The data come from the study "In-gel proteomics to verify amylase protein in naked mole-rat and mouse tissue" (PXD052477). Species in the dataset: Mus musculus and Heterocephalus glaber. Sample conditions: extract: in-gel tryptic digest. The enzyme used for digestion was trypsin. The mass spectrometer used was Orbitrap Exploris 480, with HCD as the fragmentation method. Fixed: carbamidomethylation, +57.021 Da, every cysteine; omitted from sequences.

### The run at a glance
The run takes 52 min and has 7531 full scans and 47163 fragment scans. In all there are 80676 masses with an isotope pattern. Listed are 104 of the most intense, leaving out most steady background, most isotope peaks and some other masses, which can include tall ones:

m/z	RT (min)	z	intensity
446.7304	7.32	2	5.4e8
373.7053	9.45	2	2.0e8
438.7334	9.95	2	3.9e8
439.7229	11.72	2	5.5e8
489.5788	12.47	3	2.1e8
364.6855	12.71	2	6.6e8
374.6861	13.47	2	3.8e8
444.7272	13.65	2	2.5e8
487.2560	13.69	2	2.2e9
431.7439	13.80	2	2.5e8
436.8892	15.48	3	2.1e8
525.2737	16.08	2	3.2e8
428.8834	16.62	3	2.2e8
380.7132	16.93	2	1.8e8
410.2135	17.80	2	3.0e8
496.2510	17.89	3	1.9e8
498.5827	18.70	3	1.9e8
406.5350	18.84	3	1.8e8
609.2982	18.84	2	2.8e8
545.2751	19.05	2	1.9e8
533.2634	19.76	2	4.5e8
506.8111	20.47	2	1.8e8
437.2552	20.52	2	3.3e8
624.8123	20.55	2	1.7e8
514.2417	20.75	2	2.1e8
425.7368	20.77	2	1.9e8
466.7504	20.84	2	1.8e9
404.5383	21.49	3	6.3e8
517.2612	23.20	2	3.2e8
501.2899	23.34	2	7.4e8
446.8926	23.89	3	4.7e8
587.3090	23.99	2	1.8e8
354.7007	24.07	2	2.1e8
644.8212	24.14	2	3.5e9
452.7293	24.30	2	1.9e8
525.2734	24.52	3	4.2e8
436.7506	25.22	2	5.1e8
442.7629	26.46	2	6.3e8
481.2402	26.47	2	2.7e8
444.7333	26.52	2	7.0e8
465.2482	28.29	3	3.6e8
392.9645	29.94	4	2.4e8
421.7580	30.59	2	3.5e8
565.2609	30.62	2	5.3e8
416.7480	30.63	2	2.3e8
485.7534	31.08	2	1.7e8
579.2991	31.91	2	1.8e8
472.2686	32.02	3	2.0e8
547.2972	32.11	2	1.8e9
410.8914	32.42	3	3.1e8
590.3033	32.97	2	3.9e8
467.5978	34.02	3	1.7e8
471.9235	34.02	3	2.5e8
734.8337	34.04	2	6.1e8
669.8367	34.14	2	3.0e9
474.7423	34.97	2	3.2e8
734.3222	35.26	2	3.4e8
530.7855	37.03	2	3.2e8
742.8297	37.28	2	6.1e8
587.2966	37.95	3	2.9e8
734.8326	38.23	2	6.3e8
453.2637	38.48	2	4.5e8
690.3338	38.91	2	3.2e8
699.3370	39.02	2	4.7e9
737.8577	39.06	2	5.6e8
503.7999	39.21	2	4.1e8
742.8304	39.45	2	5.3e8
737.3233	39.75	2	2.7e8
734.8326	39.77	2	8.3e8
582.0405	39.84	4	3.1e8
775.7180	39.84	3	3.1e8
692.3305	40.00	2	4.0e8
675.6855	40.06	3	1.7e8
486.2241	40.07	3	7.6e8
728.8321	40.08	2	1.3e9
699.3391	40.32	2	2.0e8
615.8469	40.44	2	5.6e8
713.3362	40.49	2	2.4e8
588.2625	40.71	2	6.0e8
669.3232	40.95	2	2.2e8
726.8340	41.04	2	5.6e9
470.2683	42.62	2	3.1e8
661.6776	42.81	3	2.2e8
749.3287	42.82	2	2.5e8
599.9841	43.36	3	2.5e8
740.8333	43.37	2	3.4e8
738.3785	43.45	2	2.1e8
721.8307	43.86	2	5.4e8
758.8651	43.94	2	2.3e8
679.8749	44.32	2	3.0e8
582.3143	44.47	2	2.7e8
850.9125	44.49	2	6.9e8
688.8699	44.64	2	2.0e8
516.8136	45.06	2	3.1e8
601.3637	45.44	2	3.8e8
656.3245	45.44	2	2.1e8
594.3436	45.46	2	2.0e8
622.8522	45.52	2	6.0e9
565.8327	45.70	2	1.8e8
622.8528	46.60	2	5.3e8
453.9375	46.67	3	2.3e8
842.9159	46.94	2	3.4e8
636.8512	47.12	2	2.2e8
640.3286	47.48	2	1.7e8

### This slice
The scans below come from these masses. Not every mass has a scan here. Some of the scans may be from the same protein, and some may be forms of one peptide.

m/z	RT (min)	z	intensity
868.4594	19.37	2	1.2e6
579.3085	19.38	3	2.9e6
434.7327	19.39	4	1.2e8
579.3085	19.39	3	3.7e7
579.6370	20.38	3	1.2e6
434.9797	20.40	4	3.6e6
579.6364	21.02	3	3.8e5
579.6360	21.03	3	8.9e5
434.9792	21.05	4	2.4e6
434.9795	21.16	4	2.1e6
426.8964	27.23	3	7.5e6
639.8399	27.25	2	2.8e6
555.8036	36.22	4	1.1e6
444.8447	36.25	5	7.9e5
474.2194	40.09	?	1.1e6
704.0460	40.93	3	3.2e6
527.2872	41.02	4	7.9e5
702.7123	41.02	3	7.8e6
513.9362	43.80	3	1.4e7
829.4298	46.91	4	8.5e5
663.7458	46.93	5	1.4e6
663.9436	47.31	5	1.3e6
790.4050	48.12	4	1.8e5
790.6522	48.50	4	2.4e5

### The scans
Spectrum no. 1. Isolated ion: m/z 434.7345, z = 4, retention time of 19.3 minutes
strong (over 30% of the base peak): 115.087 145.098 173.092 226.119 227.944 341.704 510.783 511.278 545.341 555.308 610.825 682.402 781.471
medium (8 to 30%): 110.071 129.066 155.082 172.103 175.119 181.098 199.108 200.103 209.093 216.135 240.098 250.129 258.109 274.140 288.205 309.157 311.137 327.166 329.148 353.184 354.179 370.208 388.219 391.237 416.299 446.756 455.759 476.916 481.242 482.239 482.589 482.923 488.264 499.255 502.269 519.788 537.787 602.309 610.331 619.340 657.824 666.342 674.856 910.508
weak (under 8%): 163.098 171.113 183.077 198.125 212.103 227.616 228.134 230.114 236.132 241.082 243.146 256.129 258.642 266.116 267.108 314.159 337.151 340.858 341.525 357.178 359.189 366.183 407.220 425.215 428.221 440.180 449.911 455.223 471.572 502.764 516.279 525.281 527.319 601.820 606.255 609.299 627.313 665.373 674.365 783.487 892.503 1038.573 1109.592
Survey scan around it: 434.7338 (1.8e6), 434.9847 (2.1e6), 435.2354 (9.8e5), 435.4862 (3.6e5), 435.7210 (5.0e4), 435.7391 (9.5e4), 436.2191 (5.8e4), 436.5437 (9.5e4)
Assignment: TATPQQAQEVHEKLR
Confidence in the match: 99%
Source protein: Triosephosphate isomerase (Tpi1, P17751, Mus musculus)
Annotation:
175.119 → y1
288.205 → y2
416.299 → y3
545.341 → y4
682.402 → y5
341.704 → y5++
781.471 → y6
391.237 → y6++
910.508 → y7
455.759 → y7++
1038.573 → y8
519.788 → y8++
555.308 → y9++
619.340 → y10++
488.264 → y12+++
173.092 → b2
274.140 → b3
499.255 → b5
627.313 → b6
665.373 → y5-NH3
892.503 → y7-H2O
446.756 → y7-H2O++
510.783 → y8-H2O++
511.278 → y8-NH3++
610.331 → y10-H2O++
610.825 → y10-NH3++
674.365 → y11-H2O++
674.856 → y11-NH3++
155.082 → b2-H2O
256.129 → b3-H2O
353.184 → b4-H2O
481.242 → b5-H2O
609.299 → b6-H2O
145.098 → a2
171.113 → TP-CO internal
181.098 → TP-H2O internal
198.125 → PQ-CO internal
199.108 → TP internal
200.103 → QA internal
226.119 → PQ internal
230.114 → QE-CO internal
240.098 → QE-H2O internal
258.109 → QE internal
267.108 → HE internal
309.157 → TPQ-H2O internal
311.137 → AQE-H2O internal
327.166 → TPQ internal
329.148 → AQE internal
354.179 → PQQ internal
357.178 → QEV internal
425.215 → PQQA internal
455.223 → TPQQ internal
110.071 → imm. H

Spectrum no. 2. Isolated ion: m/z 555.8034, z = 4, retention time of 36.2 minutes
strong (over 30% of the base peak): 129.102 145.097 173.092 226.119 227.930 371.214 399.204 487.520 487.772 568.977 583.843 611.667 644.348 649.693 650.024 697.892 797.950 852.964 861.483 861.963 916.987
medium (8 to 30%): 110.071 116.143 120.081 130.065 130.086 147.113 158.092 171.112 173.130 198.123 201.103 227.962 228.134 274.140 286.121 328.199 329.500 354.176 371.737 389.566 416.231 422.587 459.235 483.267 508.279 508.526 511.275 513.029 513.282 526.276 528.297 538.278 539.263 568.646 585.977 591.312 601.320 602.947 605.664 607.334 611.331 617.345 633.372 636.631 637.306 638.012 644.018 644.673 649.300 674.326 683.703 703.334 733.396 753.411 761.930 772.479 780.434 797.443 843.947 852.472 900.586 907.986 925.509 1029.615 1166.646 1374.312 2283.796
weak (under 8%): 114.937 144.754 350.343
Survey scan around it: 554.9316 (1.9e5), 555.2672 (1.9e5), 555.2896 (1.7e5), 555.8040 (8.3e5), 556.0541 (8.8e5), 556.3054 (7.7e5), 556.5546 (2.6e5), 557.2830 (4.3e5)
Relative to scan 1, the neutral mass is about 484.28 Da heavier. Recurring here: scan 1's b2 and b3. Shifted by that mass, divided by the ion's charge: scan 1's y2 to 772.479 (y6 here), y3 to 900.586 (y7 here), y4 to 1029.615 (y8 here), y5++ to 583.843 (y9++ here), y6++ to 633.372 (y10++ here).
Assignment: TATPQQAQEVHEKLRGWLK
Confidence in the match: 99%
Source protein: Triosephosphate isomerase (Tpi1, P17751, Mus musculus)
Annotation:
147.113 → y1
772.479 → y6
900.586 → y7
1029.615 → y8
583.843 → y9++
389.566 → y9+++
633.372 → y10++
422.587 → y10+++
697.892 → y11++
761.930 → y12++
508.279 → y12+++
797.443 → y13++
861.483 → y14++
925.509 → y15++
617.345 → y15+++
649.693 → y16+++
487.520 → y16++++
173.092 → b2
274.140 → b3
129.102 → y1-H2O
130.086 → y1-NH3
753.411 → y12-NH3++
852.472 → y14-H2O++
852.964 → y14-NH3++
916.987 → y15-NH3++
145.097 → a2
354.176 → PQQ internal
110.071 → imm. H
487.772 → y16++++ M+1
650.024 → y16+++ M+1
797.950 → y13++ M+1

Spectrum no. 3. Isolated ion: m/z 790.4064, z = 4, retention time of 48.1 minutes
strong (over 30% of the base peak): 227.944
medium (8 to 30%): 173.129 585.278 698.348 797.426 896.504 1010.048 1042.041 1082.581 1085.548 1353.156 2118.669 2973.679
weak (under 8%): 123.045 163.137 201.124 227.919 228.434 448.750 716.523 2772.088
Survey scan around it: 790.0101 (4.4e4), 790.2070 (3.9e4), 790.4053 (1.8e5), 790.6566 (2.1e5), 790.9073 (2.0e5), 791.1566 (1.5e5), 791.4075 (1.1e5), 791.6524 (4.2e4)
Assignment: VTNGAFTGEISPGM[Oxidation]IKDLGATWVVLGHSER
Confidence in the match: 60%
Source protein: Triosephosphate isomerase (Tpi1, P17751, Mus musculus), if the peptide is right
Annotation:
585.278 → y5
698.348 → y6
797.426 → y7
896.504 → y8
448.750 → y8++
1082.581 → y9
201.124 → b2
173.129 → a2

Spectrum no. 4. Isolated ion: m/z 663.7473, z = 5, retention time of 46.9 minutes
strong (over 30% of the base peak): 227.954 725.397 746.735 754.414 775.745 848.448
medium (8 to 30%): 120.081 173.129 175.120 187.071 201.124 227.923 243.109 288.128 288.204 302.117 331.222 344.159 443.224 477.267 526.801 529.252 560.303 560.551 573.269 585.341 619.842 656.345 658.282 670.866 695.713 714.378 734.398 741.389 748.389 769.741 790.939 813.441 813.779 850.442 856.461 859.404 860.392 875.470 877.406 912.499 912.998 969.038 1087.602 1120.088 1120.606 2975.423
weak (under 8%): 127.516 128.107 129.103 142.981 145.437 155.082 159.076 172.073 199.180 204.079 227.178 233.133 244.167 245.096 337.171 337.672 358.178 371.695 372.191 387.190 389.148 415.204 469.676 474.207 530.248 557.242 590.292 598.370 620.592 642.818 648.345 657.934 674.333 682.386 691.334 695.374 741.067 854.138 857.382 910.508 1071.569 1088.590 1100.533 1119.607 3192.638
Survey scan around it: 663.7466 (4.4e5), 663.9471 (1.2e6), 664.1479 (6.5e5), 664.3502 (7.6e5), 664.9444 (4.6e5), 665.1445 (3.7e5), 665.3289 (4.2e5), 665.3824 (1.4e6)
Assignment: VTNGAFTGEISPGM[Oxidation]IKDLGATWVVLGHSERR
Confidence in the match: 99%
Source protein: Triosephosphate isomerase (Tpi1, P17751, Mus musculus)
Annotation:
175.120 → y1
331.222 → y2
741.389 → y6
477.267 → y8++
526.801 → y9++
619.842 → y10++
734.398 → y13++
790.939 → y14++
848.448 → y15++
912.499 → y16++
969.038 → y17++
695.374 → y18+++
714.378 → y19+++
1119.607 → y20++
746.735 → y20+++
775.745 → y21+++
813.441 → y22+++
856.461 → y23+++
875.470 → y24+++
201.124 → b2
372.191 → b4
443.224 → b5
590.292 → b6
691.334 → b7
877.406 → b9
725.397 → y13-H2O++
1087.602 → y20-CH4SO++
573.269 → b6-NH3
859.404 → b9-H2O
860.392 → b9-NH3
173.129 → a2
155.082 → PG internal
159.076 → TG internal
172.073 → NG internal
187.071 → GE internal
243.109 → NGA internal
302.117 → PGM[Oxidation] internal
344.159 → TNGA internal
387.190 → GEIS internal
389.148 → SPGM[Oxidation] internal
415.204 → PGM[Oxidation]I internal
120.081 → imm. F
695.713 → y18+++ M+1
813.779 → y22+++ M+1
912.998 → y16++ M+1

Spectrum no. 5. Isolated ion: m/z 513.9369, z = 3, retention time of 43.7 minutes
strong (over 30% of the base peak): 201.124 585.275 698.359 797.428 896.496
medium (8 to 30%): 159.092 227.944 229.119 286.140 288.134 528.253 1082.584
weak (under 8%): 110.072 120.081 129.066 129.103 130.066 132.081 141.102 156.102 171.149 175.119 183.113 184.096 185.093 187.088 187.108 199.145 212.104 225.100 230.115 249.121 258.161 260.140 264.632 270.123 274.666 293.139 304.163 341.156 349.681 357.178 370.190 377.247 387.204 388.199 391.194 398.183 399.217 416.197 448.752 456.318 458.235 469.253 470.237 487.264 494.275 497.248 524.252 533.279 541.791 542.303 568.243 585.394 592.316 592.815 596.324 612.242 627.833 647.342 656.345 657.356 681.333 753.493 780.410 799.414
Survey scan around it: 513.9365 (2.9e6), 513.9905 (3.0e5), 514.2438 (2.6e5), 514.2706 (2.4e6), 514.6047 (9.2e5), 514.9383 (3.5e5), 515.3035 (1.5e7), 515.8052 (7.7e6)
Assignment: DLGATWVVLGHSER
Confidence in the match: 99%
Source protein: Triosephosphate isomerase (Tpi1, P17751, Mus musculus)
Annotation:
175.119 → y1
304.163 → y2
391.194 → y3
528.253 → y4
264.632 → y4++
585.275 → y5
293.139 → y5++
698.359 → y6
349.681 → y6++
797.428 → y7
399.217 → y7++
896.496 → y8
448.752 → y8++
1082.584 → y9
541.791 → y9++
592.316 → y10++
627.833 → y11++
656.345 → y12++
229.119 → b2
286.140 → b3
357.178 → b4
568.243 → y5-NH3
681.333 → y6-NH3
533.279 → y9-NH3++
647.342 → y12-H2O++
201.124 → a2
129.066 → GA internal
171.149 → VV-CO internal
199.145 → VV internal
212.104 → GAT-H2O internal
225.100 → HS internal
230.115 → GAT internal
260.140 → TW-CO internal
270.123 → TW-H2O internal
288.134 → TW internal
387.204 → TWV internal
110.072 → imm. H
159.092 → imm. W
592.815 → y10++ M+1

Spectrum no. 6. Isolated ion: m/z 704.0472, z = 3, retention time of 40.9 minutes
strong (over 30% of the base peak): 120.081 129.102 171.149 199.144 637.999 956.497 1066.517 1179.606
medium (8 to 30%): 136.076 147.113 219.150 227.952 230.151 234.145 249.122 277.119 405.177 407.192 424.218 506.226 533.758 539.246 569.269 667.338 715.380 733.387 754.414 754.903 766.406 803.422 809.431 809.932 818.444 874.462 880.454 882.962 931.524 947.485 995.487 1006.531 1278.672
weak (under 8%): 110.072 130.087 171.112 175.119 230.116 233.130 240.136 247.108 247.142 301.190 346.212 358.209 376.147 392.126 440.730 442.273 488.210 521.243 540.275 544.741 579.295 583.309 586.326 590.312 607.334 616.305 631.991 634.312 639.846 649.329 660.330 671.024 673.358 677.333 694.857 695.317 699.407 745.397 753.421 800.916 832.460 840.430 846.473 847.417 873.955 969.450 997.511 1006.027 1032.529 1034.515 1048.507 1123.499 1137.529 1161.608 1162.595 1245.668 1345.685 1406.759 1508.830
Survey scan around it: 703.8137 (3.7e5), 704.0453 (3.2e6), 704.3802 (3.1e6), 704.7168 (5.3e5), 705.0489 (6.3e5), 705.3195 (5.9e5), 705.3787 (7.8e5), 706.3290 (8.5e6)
Assignment: VVFEQTKVIADNVKDW[Trp->Kynurenin]SK
Confidence in the match: 90%
Source protein: Triosephosphate isomerase (Tpi1, P17751, Mus musculus)
Annotation:
147.113 → y1
234.145 → y2
424.218 → y3
539.246 → y4
667.338 → y5
766.406 → y6
880.454 → y7
440.730 → y7++
995.487 → y8
1066.517 → y9
533.758 → y9++
1179.606 → y10
590.312 → y10++
1278.672 → y11
639.846 → y11++
1406.759 → y12
754.414 → y13++
818.444 → y14++
882.962 → y15++
956.497 → y16++
637.999 → y16+++
1006.027 → y17++
671.024 → y17+++
199.144 → b2
346.212 → b3
832.460 → b7
931.524 → b8
129.102 → y1-H2O
130.087 → y1-NH3
407.192 → y3-NH3
521.243 → y4-H2O
649.329 → y5-H2O
1048.507 → y9-H2O
1161.608 → y10-H2O
1162.595 → y10-NH3
745.397 → y13-H2O++
809.431 → y14-H2O++
809.932 → y14-NH3++
873.955 → y15-H2O++
874.462 → y15-NH3++
947.485 → y16-H2O++
997.511 → y17-NH3++
607.334 → b11-NH3++
171.149 → a2
219.150 → VF-CO internal
230.116 → QT internal
230.151 → TK internal
247.142 → VF internal
249.122 → FE-CO internal
277.119 → FE internal
358.209 → QTK internal
405.177 → FEQ internal
506.226 → FEQT internal
120.081 → imm. F
1006.531 → y17++ M+1

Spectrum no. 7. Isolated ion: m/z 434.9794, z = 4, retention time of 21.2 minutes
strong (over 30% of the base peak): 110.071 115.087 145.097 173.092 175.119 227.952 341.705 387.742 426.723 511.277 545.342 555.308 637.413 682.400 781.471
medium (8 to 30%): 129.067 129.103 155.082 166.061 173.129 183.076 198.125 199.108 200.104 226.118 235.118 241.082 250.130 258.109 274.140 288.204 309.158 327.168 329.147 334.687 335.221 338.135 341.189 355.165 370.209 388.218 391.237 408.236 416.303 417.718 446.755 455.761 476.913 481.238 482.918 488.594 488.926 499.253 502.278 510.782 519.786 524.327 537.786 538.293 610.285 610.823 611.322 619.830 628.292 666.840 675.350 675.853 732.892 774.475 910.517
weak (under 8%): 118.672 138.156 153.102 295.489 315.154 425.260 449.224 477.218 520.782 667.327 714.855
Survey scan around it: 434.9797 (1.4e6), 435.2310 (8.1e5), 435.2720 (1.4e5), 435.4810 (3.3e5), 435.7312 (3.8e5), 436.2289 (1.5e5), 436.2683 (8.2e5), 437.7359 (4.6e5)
Compared with scan 1, this peptide measures about 0.98 Da heavier. Shared peaks include scan 1's y5, y5++, y6, y6++, y7, y7++, y8++ and y9++. Shifted by that mass, divided by the ion's charge: scan 1's b6 to 628.292, y10++ to 619.830, y12+++ to 488.594.
Assignment: TATPQQ[Deamidated]AQEVHEKLR
Confidence in the match: 95%
Source protein: Triosephosphate isomerase (Tpi1, P17751, Mus musculus)
Annotation:
175.119 → y1
288.204 → y2
416.303 → y3
545.342 → y4
682.400 → y5
341.705 → y5++
781.471 → y6
391.237 → y6++
910.517 → y7
455.761 → y7++
519.786 → y8++
555.308 → y9++
619.830 → y10++
488.594 → y12+++
173.092 → b2
274.140 → b3
499.253 → b5
628.292 → b6
446.755 → y7-H2O++
510.782 → y8-H2O++
511.277 → y8-NH3++
610.823 → y10-H2O++
611.322 → y10-NH3++
675.350 → y11-NH3++
155.082 → b2-H2O
481.238 → b5-H2O
610.285 → b6-H2O
145.097 → a2
198.125 → PQ-CO internal
199.108 → TP internal
200.104 → AQ internal
226.118 → PQ internal
258.109 → QQ[Deamidated] internal
309.158 → TPQ-H2O internal
327.168 → TPQ internal
329.147 → QQ[Deamidated]A internal
355.165 → PQQ[Deamidated] internal
110.071 → imm. H

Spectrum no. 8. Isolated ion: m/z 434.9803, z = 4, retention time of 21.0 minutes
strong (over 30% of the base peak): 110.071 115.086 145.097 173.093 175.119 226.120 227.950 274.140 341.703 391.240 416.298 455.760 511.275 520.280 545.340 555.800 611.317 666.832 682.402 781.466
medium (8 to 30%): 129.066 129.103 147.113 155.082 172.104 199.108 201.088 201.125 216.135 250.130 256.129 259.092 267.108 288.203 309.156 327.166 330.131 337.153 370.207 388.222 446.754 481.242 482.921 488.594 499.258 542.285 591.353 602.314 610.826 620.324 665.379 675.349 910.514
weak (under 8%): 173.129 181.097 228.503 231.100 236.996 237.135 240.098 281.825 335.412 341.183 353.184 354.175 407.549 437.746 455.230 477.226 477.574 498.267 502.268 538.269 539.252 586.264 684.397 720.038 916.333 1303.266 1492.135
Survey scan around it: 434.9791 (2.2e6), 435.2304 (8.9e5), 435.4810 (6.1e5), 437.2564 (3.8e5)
Same precursor as scan 7 and at about the same time. A modification may sit on another residue here, which would move the fragments between the two sites. Recurring here: scan 7's y4, y5, y5++, y6, y6++, y7, y7++ and y12+++.
Assignment: TATPQQAQ[Deamidated]EVHEKLR
Confidence in the match: 99%
Source protein: Triosephosphate isomerase (Tpi1, P17751, Mus musculus)
Annotation:
175.119 → y1
288.203 → y2
416.298 → y3
545.340 → y4
682.402 → y5
341.703 → y5++
781.466 → y6
391.240 → y6++
910.514 → y7
455.760 → y7++
520.280 → y8++
555.800 → y9++
488.594 → y12+++
173.093 → b2
274.140 → b3
499.258 → b5
665.379 → y5-NH3
446.754 → y7-H2O++
511.275 → y8-H2O++
610.826 → y10-H2O++
611.317 → y10-NH3++
675.349 → y11-NH3++
155.082 → b2-H2O
256.129 → b3-H2O
353.184 → b4-H2O
481.242 → b5-H2O
145.097 → a2
181.097 → TP-H2O internal
199.108 → TP internal
201.088 → AQ[Deamidated] internal
226.120 → PQ internal
231.100 → Q[Deamidated]E-CO internal
237.135 → VH internal
259.092 → Q[Deamidated]E internal
267.108 → HE internal
309.156 → TPQ-H2O internal
327.166 → TPQ internal
330.131 → AQ[Deamidated]E internal
354.175 → PQQ internal
110.071 → imm. H

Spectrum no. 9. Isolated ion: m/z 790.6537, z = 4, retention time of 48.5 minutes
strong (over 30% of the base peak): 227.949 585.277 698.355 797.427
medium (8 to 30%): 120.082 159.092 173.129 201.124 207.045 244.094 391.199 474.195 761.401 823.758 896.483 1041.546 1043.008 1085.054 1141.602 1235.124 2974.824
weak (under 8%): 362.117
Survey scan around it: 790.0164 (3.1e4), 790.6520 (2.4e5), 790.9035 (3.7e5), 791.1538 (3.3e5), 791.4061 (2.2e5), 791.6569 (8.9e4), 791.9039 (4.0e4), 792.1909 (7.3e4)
Relative to scan 5, this peptide measures about 1619.80 Da heavier. Recurring here: scan 5's y3, y5, y6, y7 and y8.
Assignment: VTN[Deamidated]GAFTGEISPGM[Oxidation]IKDLGATWVVLGHSER
Confidence in the match: 55%
Could also be: VTNGAFTGEISPGM[Oxidation]IKDLGATWVVLGHSER with an M+1 precursor [20%]; VTNGAFTGEISPGMIKDLGATW[Oxidation]VVLGHSER with an M+1 precursor [5%]; VTNGAFTGEISP[Oxidation]GMIKDLGATWVVLGHSER with an M+1 precursor [5%]
Source protein: Triosephosphate isomerase (Tpi1, P17751, Mus musculus)
Annotation (first sequence):
391.199 → y3
585.277 → y5
698.355 → y6
797.427 → y7
896.483 → y8
1041.546 → y19++
1085.054 → y20++
1141.602 → y21++
761.401 → y21+++
201.124 → b2
173.129 → a2
244.094 → N[Deamidated]GA internal
120.082 → imm. F
159.092 → imm. W

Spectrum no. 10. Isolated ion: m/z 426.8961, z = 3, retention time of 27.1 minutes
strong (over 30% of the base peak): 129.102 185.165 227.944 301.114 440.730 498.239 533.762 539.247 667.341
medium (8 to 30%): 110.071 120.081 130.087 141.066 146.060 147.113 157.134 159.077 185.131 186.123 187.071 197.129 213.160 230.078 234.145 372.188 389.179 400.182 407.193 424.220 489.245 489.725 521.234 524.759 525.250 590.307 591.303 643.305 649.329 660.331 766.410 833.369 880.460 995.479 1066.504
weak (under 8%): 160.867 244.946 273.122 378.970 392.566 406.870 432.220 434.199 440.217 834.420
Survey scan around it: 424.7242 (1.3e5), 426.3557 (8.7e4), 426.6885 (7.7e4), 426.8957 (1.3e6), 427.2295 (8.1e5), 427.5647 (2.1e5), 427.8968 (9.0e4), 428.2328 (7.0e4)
Against scan 6, the neutral mass is about 831.45 Da lighter. Shared peaks include scan 6's y4, y5, y6, y7, y7++, y8, y9++ and y10++.
Assignment: VIADNVKDW[Trp->Kynurenin]SK
Confidence in the match: 90%
Source protein: Triosephosphate isomerase (Tpi1, P17751, Mus musculus)
Annotation:
147.113 → y1
234.145 → y2
424.220 → y3
539.247 → y4
667.341 → y5
766.410 → y6
880.460 → y7
440.730 → y7++
995.479 → y8
498.239 → y8++
533.762 → y9++
590.307 → y10++
213.160 → b2
129.102 → y1-H2O
130.087 → y1-NH3
407.193 → y3-NH3
521.234 → y4-H2O
649.329 → y5-H2O
432.220 → y7-NH3++
524.759 → y9-H2O++
525.250 → y9-NH3++
185.165 → a2
159.077 → AD-CO internal
187.071 → AD internal
230.078 → DN internal
301.114 → ADN internal
400.182 → ADNV internal

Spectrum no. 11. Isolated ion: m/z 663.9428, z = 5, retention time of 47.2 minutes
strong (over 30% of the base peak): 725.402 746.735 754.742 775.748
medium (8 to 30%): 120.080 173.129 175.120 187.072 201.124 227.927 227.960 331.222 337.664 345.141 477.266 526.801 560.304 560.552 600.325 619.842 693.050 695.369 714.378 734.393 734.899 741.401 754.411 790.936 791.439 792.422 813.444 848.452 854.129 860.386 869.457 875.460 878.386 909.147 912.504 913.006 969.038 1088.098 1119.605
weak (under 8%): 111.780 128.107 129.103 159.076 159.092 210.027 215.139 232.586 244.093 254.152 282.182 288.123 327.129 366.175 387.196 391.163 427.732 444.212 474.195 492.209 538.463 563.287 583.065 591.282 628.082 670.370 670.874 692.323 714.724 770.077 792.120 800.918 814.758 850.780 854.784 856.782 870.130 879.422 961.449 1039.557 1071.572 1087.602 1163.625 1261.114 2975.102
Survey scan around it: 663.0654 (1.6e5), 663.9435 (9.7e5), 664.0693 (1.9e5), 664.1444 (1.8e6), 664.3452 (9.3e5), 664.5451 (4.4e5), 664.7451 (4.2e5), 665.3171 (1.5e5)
Compared with scan 4, this peptide measures about 0.98 Da heavier. The peaks in common include scan 4's y17++, y18+++, y19+++, y20++, y20+++, y21+++, y22+++ and y24+++. Shifted by that mass: that scan's b5 to 444.212, b6 to 591.282, b7 to 692.323, b9 to 878.386.
Assignment: VTN[Deamidated]GAFTGEISPGM[Oxidation]IKDLGATWVVLGHSERR
Confidence in the match: 70%
Could also be: VTN[Deamidated]GAFTGEISP[Oxidation]GMIKDLGATWVVLGHSERR [25%]
Same sequence; the site is what is uncertain.
Source protein: Triosephosphate isomerase (Tpi1, P17751, Mus musculus)
Annotation (first sequence):
175.120 → y1
331.222 → y2
427.732 → y7++
477.266 → y8++
526.801 → y9++
619.842 → y10++
670.370 → y11++
734.393 → y13++
790.936 → y14++
848.452 → y15++
912.504 → y16++
969.038 → y17++
695.369 → y18+++
714.378 → y19+++
1119.605 → y20++
746.735 → y20+++
775.748 → y21+++
813.444 → y22+++
875.460 → y24+++
909.147 → y25+++
201.124 → b2
444.212 → b5
591.282 → b6
692.323 → b7
878.386 → b9
725.402 → y13-H2O++
1087.602 → y20-CH4SO++
860.386 → b9-H2O
173.129 → a2
563.287 → a6
159.076 → TG internal
187.072 → GE internal
244.093 → N[Deamidated]GA internal
345.141 → TN[Deamidated]GA internal
391.163 → N[Deamidated]GAF internal
120.080 → imm. F
159.092 → imm. W
670.874 → y11++ M+1
734.899 → y13++ M+1
791.439 → y14++ M+1
913.006 → y16++ M+1
1088.098 → y20-CH4SO++ M+1

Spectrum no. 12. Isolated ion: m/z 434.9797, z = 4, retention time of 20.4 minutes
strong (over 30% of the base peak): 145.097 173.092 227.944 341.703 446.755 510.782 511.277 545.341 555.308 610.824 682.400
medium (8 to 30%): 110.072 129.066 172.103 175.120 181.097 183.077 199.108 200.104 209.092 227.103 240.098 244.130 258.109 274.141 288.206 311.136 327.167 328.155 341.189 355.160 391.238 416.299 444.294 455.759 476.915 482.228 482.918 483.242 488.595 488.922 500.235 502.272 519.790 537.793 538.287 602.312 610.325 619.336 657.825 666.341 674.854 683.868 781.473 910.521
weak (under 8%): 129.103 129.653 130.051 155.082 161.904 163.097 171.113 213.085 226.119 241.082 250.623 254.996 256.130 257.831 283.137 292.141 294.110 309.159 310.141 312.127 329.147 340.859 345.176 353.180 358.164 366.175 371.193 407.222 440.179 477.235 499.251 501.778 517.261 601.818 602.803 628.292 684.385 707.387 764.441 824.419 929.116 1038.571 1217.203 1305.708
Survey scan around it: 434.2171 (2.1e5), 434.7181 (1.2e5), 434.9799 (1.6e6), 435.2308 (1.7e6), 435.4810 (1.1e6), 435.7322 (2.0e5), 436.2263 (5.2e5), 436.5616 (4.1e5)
Same precursor as scan 7. A modification may sit on another residue here, which would move the fragments between the two sites. Shared peaks include that scan's y5++, y6, y6++, y7, y7++, y8++, y9++ and y12+++.
Assignment: TATPQ[Deamidated]QAQEVHEKLR
Confidence in the match: 95%
Source protein: Triosephosphate isomerase (Tpi1, P17751, Mus musculus)
Annotation:
175.120 → y1
288.206 → y2
416.299 → y3
545.341 → y4
682.400 → y5
341.703 → y5++
781.473 → y6
391.238 → y6++
910.521 → y7
455.759 → y7++
1038.571 → y8
519.790 → y8++
555.308 → y9++
619.336 → y10++
488.595 → y12+++
173.092 → b2
274.141 → b3
371.193 → b4
500.235 → b5
628.292 → b6
764.441 → y6-NH3
446.755 → y7-H2O++
510.782 → y8-H2O++
511.277 → y8-NH3++
610.325 → y10-H2O++
610.824 → y10-NH3++
674.854 → y11-H2O++
155.082 → b2-H2O
256.130 → b3-H2O
353.180 → b4-H2O
482.228 → b5-H2O
145.097 → a2
171.113 → TP-CO internal
181.097 → TP-H2O internal
199.108 → TP internal
200.104 → QA internal
227.103 → PQ[Deamidated] internal
258.109 → Q[Deamidated]Q internal
329.147 → Q[Deamidated]QA internal
355.160 → PQ[Deamidated]Q internal
366.175 → EVH internal
110.072 → imm. H

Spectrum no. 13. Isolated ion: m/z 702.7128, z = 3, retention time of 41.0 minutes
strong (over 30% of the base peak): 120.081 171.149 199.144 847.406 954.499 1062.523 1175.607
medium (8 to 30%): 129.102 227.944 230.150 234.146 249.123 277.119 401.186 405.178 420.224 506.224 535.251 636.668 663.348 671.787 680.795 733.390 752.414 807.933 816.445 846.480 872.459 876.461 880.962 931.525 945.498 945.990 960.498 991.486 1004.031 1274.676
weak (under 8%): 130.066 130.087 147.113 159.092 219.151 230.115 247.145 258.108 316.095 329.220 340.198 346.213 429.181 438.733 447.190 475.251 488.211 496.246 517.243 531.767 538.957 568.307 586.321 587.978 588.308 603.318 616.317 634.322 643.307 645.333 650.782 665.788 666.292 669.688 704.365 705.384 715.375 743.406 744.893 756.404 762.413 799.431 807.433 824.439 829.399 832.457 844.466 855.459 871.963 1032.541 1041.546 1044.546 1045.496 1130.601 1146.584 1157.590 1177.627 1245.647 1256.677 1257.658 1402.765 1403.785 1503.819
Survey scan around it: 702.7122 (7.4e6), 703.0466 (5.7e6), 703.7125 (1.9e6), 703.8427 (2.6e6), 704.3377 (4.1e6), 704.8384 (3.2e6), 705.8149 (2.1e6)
Against scan 6, the neutral mass is about 4.00 Da lighter. Recurring here: that scan's b2, b3, b7, b8, y1 and y2. Moved by the same mass: scan 6's y3 to 420.224, y4 to 535.251, y5 to 663.348, y6 to 762.413, y7 to 876.461.
Assignment: VVFEQTKVIADNVKDWSK
Confidence in the match: 99%
Source protein: Triosephosphate isomerase (Tpi1, P17751, Mus musculus)
Annotation:
147.113 → y1
234.146 → y2
420.224 → y3
535.251 → y4
663.348 → y5
762.413 → y6
876.461 → y7
438.733 → y7++
991.486 → y8
496.246 → y8++
1062.523 → y9
531.767 → y9++
1175.607 → y10
588.308 → y10++
1274.676 → y11
1402.765 → y12
1503.819 → y13
752.414 → y13++
816.445 → y14++
880.962 → y15++
954.499 → y16++
636.668 → y16+++
1004.031 → y17++
669.688 → y17+++
199.144 → b2
346.213 → b3
475.251 → b4
603.318 → b5
704.365 → b6
832.457 → b7
931.525 → b8
129.102 → y1-H2O
130.087 → y1-NH3
517.243 → y4-H2O
645.333 → y5-H2O
1045.496 → y9-NH3
1157.590 → y10-H2O
1257.658 → y11-NH3
743.406 → y13-H2O++
807.433 → y14-H2O++
807.933 → y14-NH3++
871.963 → y15-H2O++
872.459 → y15-NH3++
945.498 → y16-H2O++
945.990 → y16-NH3++
171.149 → a2
219.151 → VF-CO internal
230.115 → QT internal
230.150 → TK internal
247.145 → VF internal
249.123 → FE-CO internal
258.108 → EQ internal
277.119 → FE internal
329.220 → TKV internal
405.178 → FEQ internal
506.224 → FEQT internal
120.081 → imm. F
159.092 → imm. W

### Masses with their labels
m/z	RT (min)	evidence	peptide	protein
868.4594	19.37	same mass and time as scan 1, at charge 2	TATPQQAQEVHEKLR	Tpi1
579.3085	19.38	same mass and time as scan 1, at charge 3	TATPQQAQEVHEKLR	Tpi1
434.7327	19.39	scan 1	TATPQQAQEVHEKLR	Tpi1
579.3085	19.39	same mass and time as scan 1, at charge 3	TATPQQAQEVHEKLR	Tpi1
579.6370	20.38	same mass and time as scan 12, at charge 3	TATPQ[Deamidated]QAQEVHEKLR	Tpi1
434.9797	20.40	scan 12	TATPQ[Deamidated]QAQEVHEKLR	Tpi1
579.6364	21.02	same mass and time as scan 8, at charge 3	TATPQQAQ[Deamidated]EVHEKLR	Tpi1
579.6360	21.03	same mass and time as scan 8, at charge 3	TATPQQAQ[Deamidated]EVHEKLR	Tpi1
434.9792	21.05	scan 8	TATPQQAQ[Deamidated]EVHEKLR	Tpi1
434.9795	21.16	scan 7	TATPQQ[Deamidated]AQEVHEKLR	Tpi1
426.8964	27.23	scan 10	VIADNVKDW[Trp->Kynurenin]SK	Tpi1
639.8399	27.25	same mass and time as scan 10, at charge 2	VIADNVKDW[Trp->Kynurenin]SK	Tpi1
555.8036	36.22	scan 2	TATPQQAQEVHEKLRGWLK	Tpi1
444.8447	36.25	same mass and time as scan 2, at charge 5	TATPQQAQEVHEKLRGWLK	Tpi1
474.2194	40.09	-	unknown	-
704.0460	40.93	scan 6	VVFEQTKVIADNVKDW[Trp->Kynurenin]SK	Tpi1
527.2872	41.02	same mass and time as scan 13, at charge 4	VVFEQTKVIADNVKDWSK	Tpi1
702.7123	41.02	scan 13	VVFEQTKVIADNVKDWSK	Tpi1
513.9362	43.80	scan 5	DLGATWVVLGHSER	Tpi1
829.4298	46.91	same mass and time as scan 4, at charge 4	VTNGAFTGEISPGM[Oxidation]IKDLGATWVVLGHSERR	Tpi1
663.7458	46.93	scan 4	VTNGAFTGEISPGM[Oxidation]IKDLGATWVVLGHSERR	Tpi1
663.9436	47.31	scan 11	VTN[Deamidated]GAFTGEISPGM[Oxidation]IKDLGATWVVLGHSERR (site uncertain)	Tpi1
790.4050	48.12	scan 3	VTNGAFTGEISPGM[Oxidation]IKDLGATWVVLGHSER (uncertain)	Tpi1, if the peptide is right
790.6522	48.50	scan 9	VTN[Deamidated]GAFTGEISPGM[Oxidation]IKDLGATWVVLGHSER (modification uncertain)	Tpi1

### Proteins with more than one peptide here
- Scans 1, 2, 4, 5, 6, 7, 8, 9, 10, 11, 12 and 13: 7 peptides of Triosephosphate isomerase (Tpi1, P17751, Mus musculus). These scans cover residues 70-100, 143-160 and 176-194 of its 249 residues. Scan 3 may belong here too.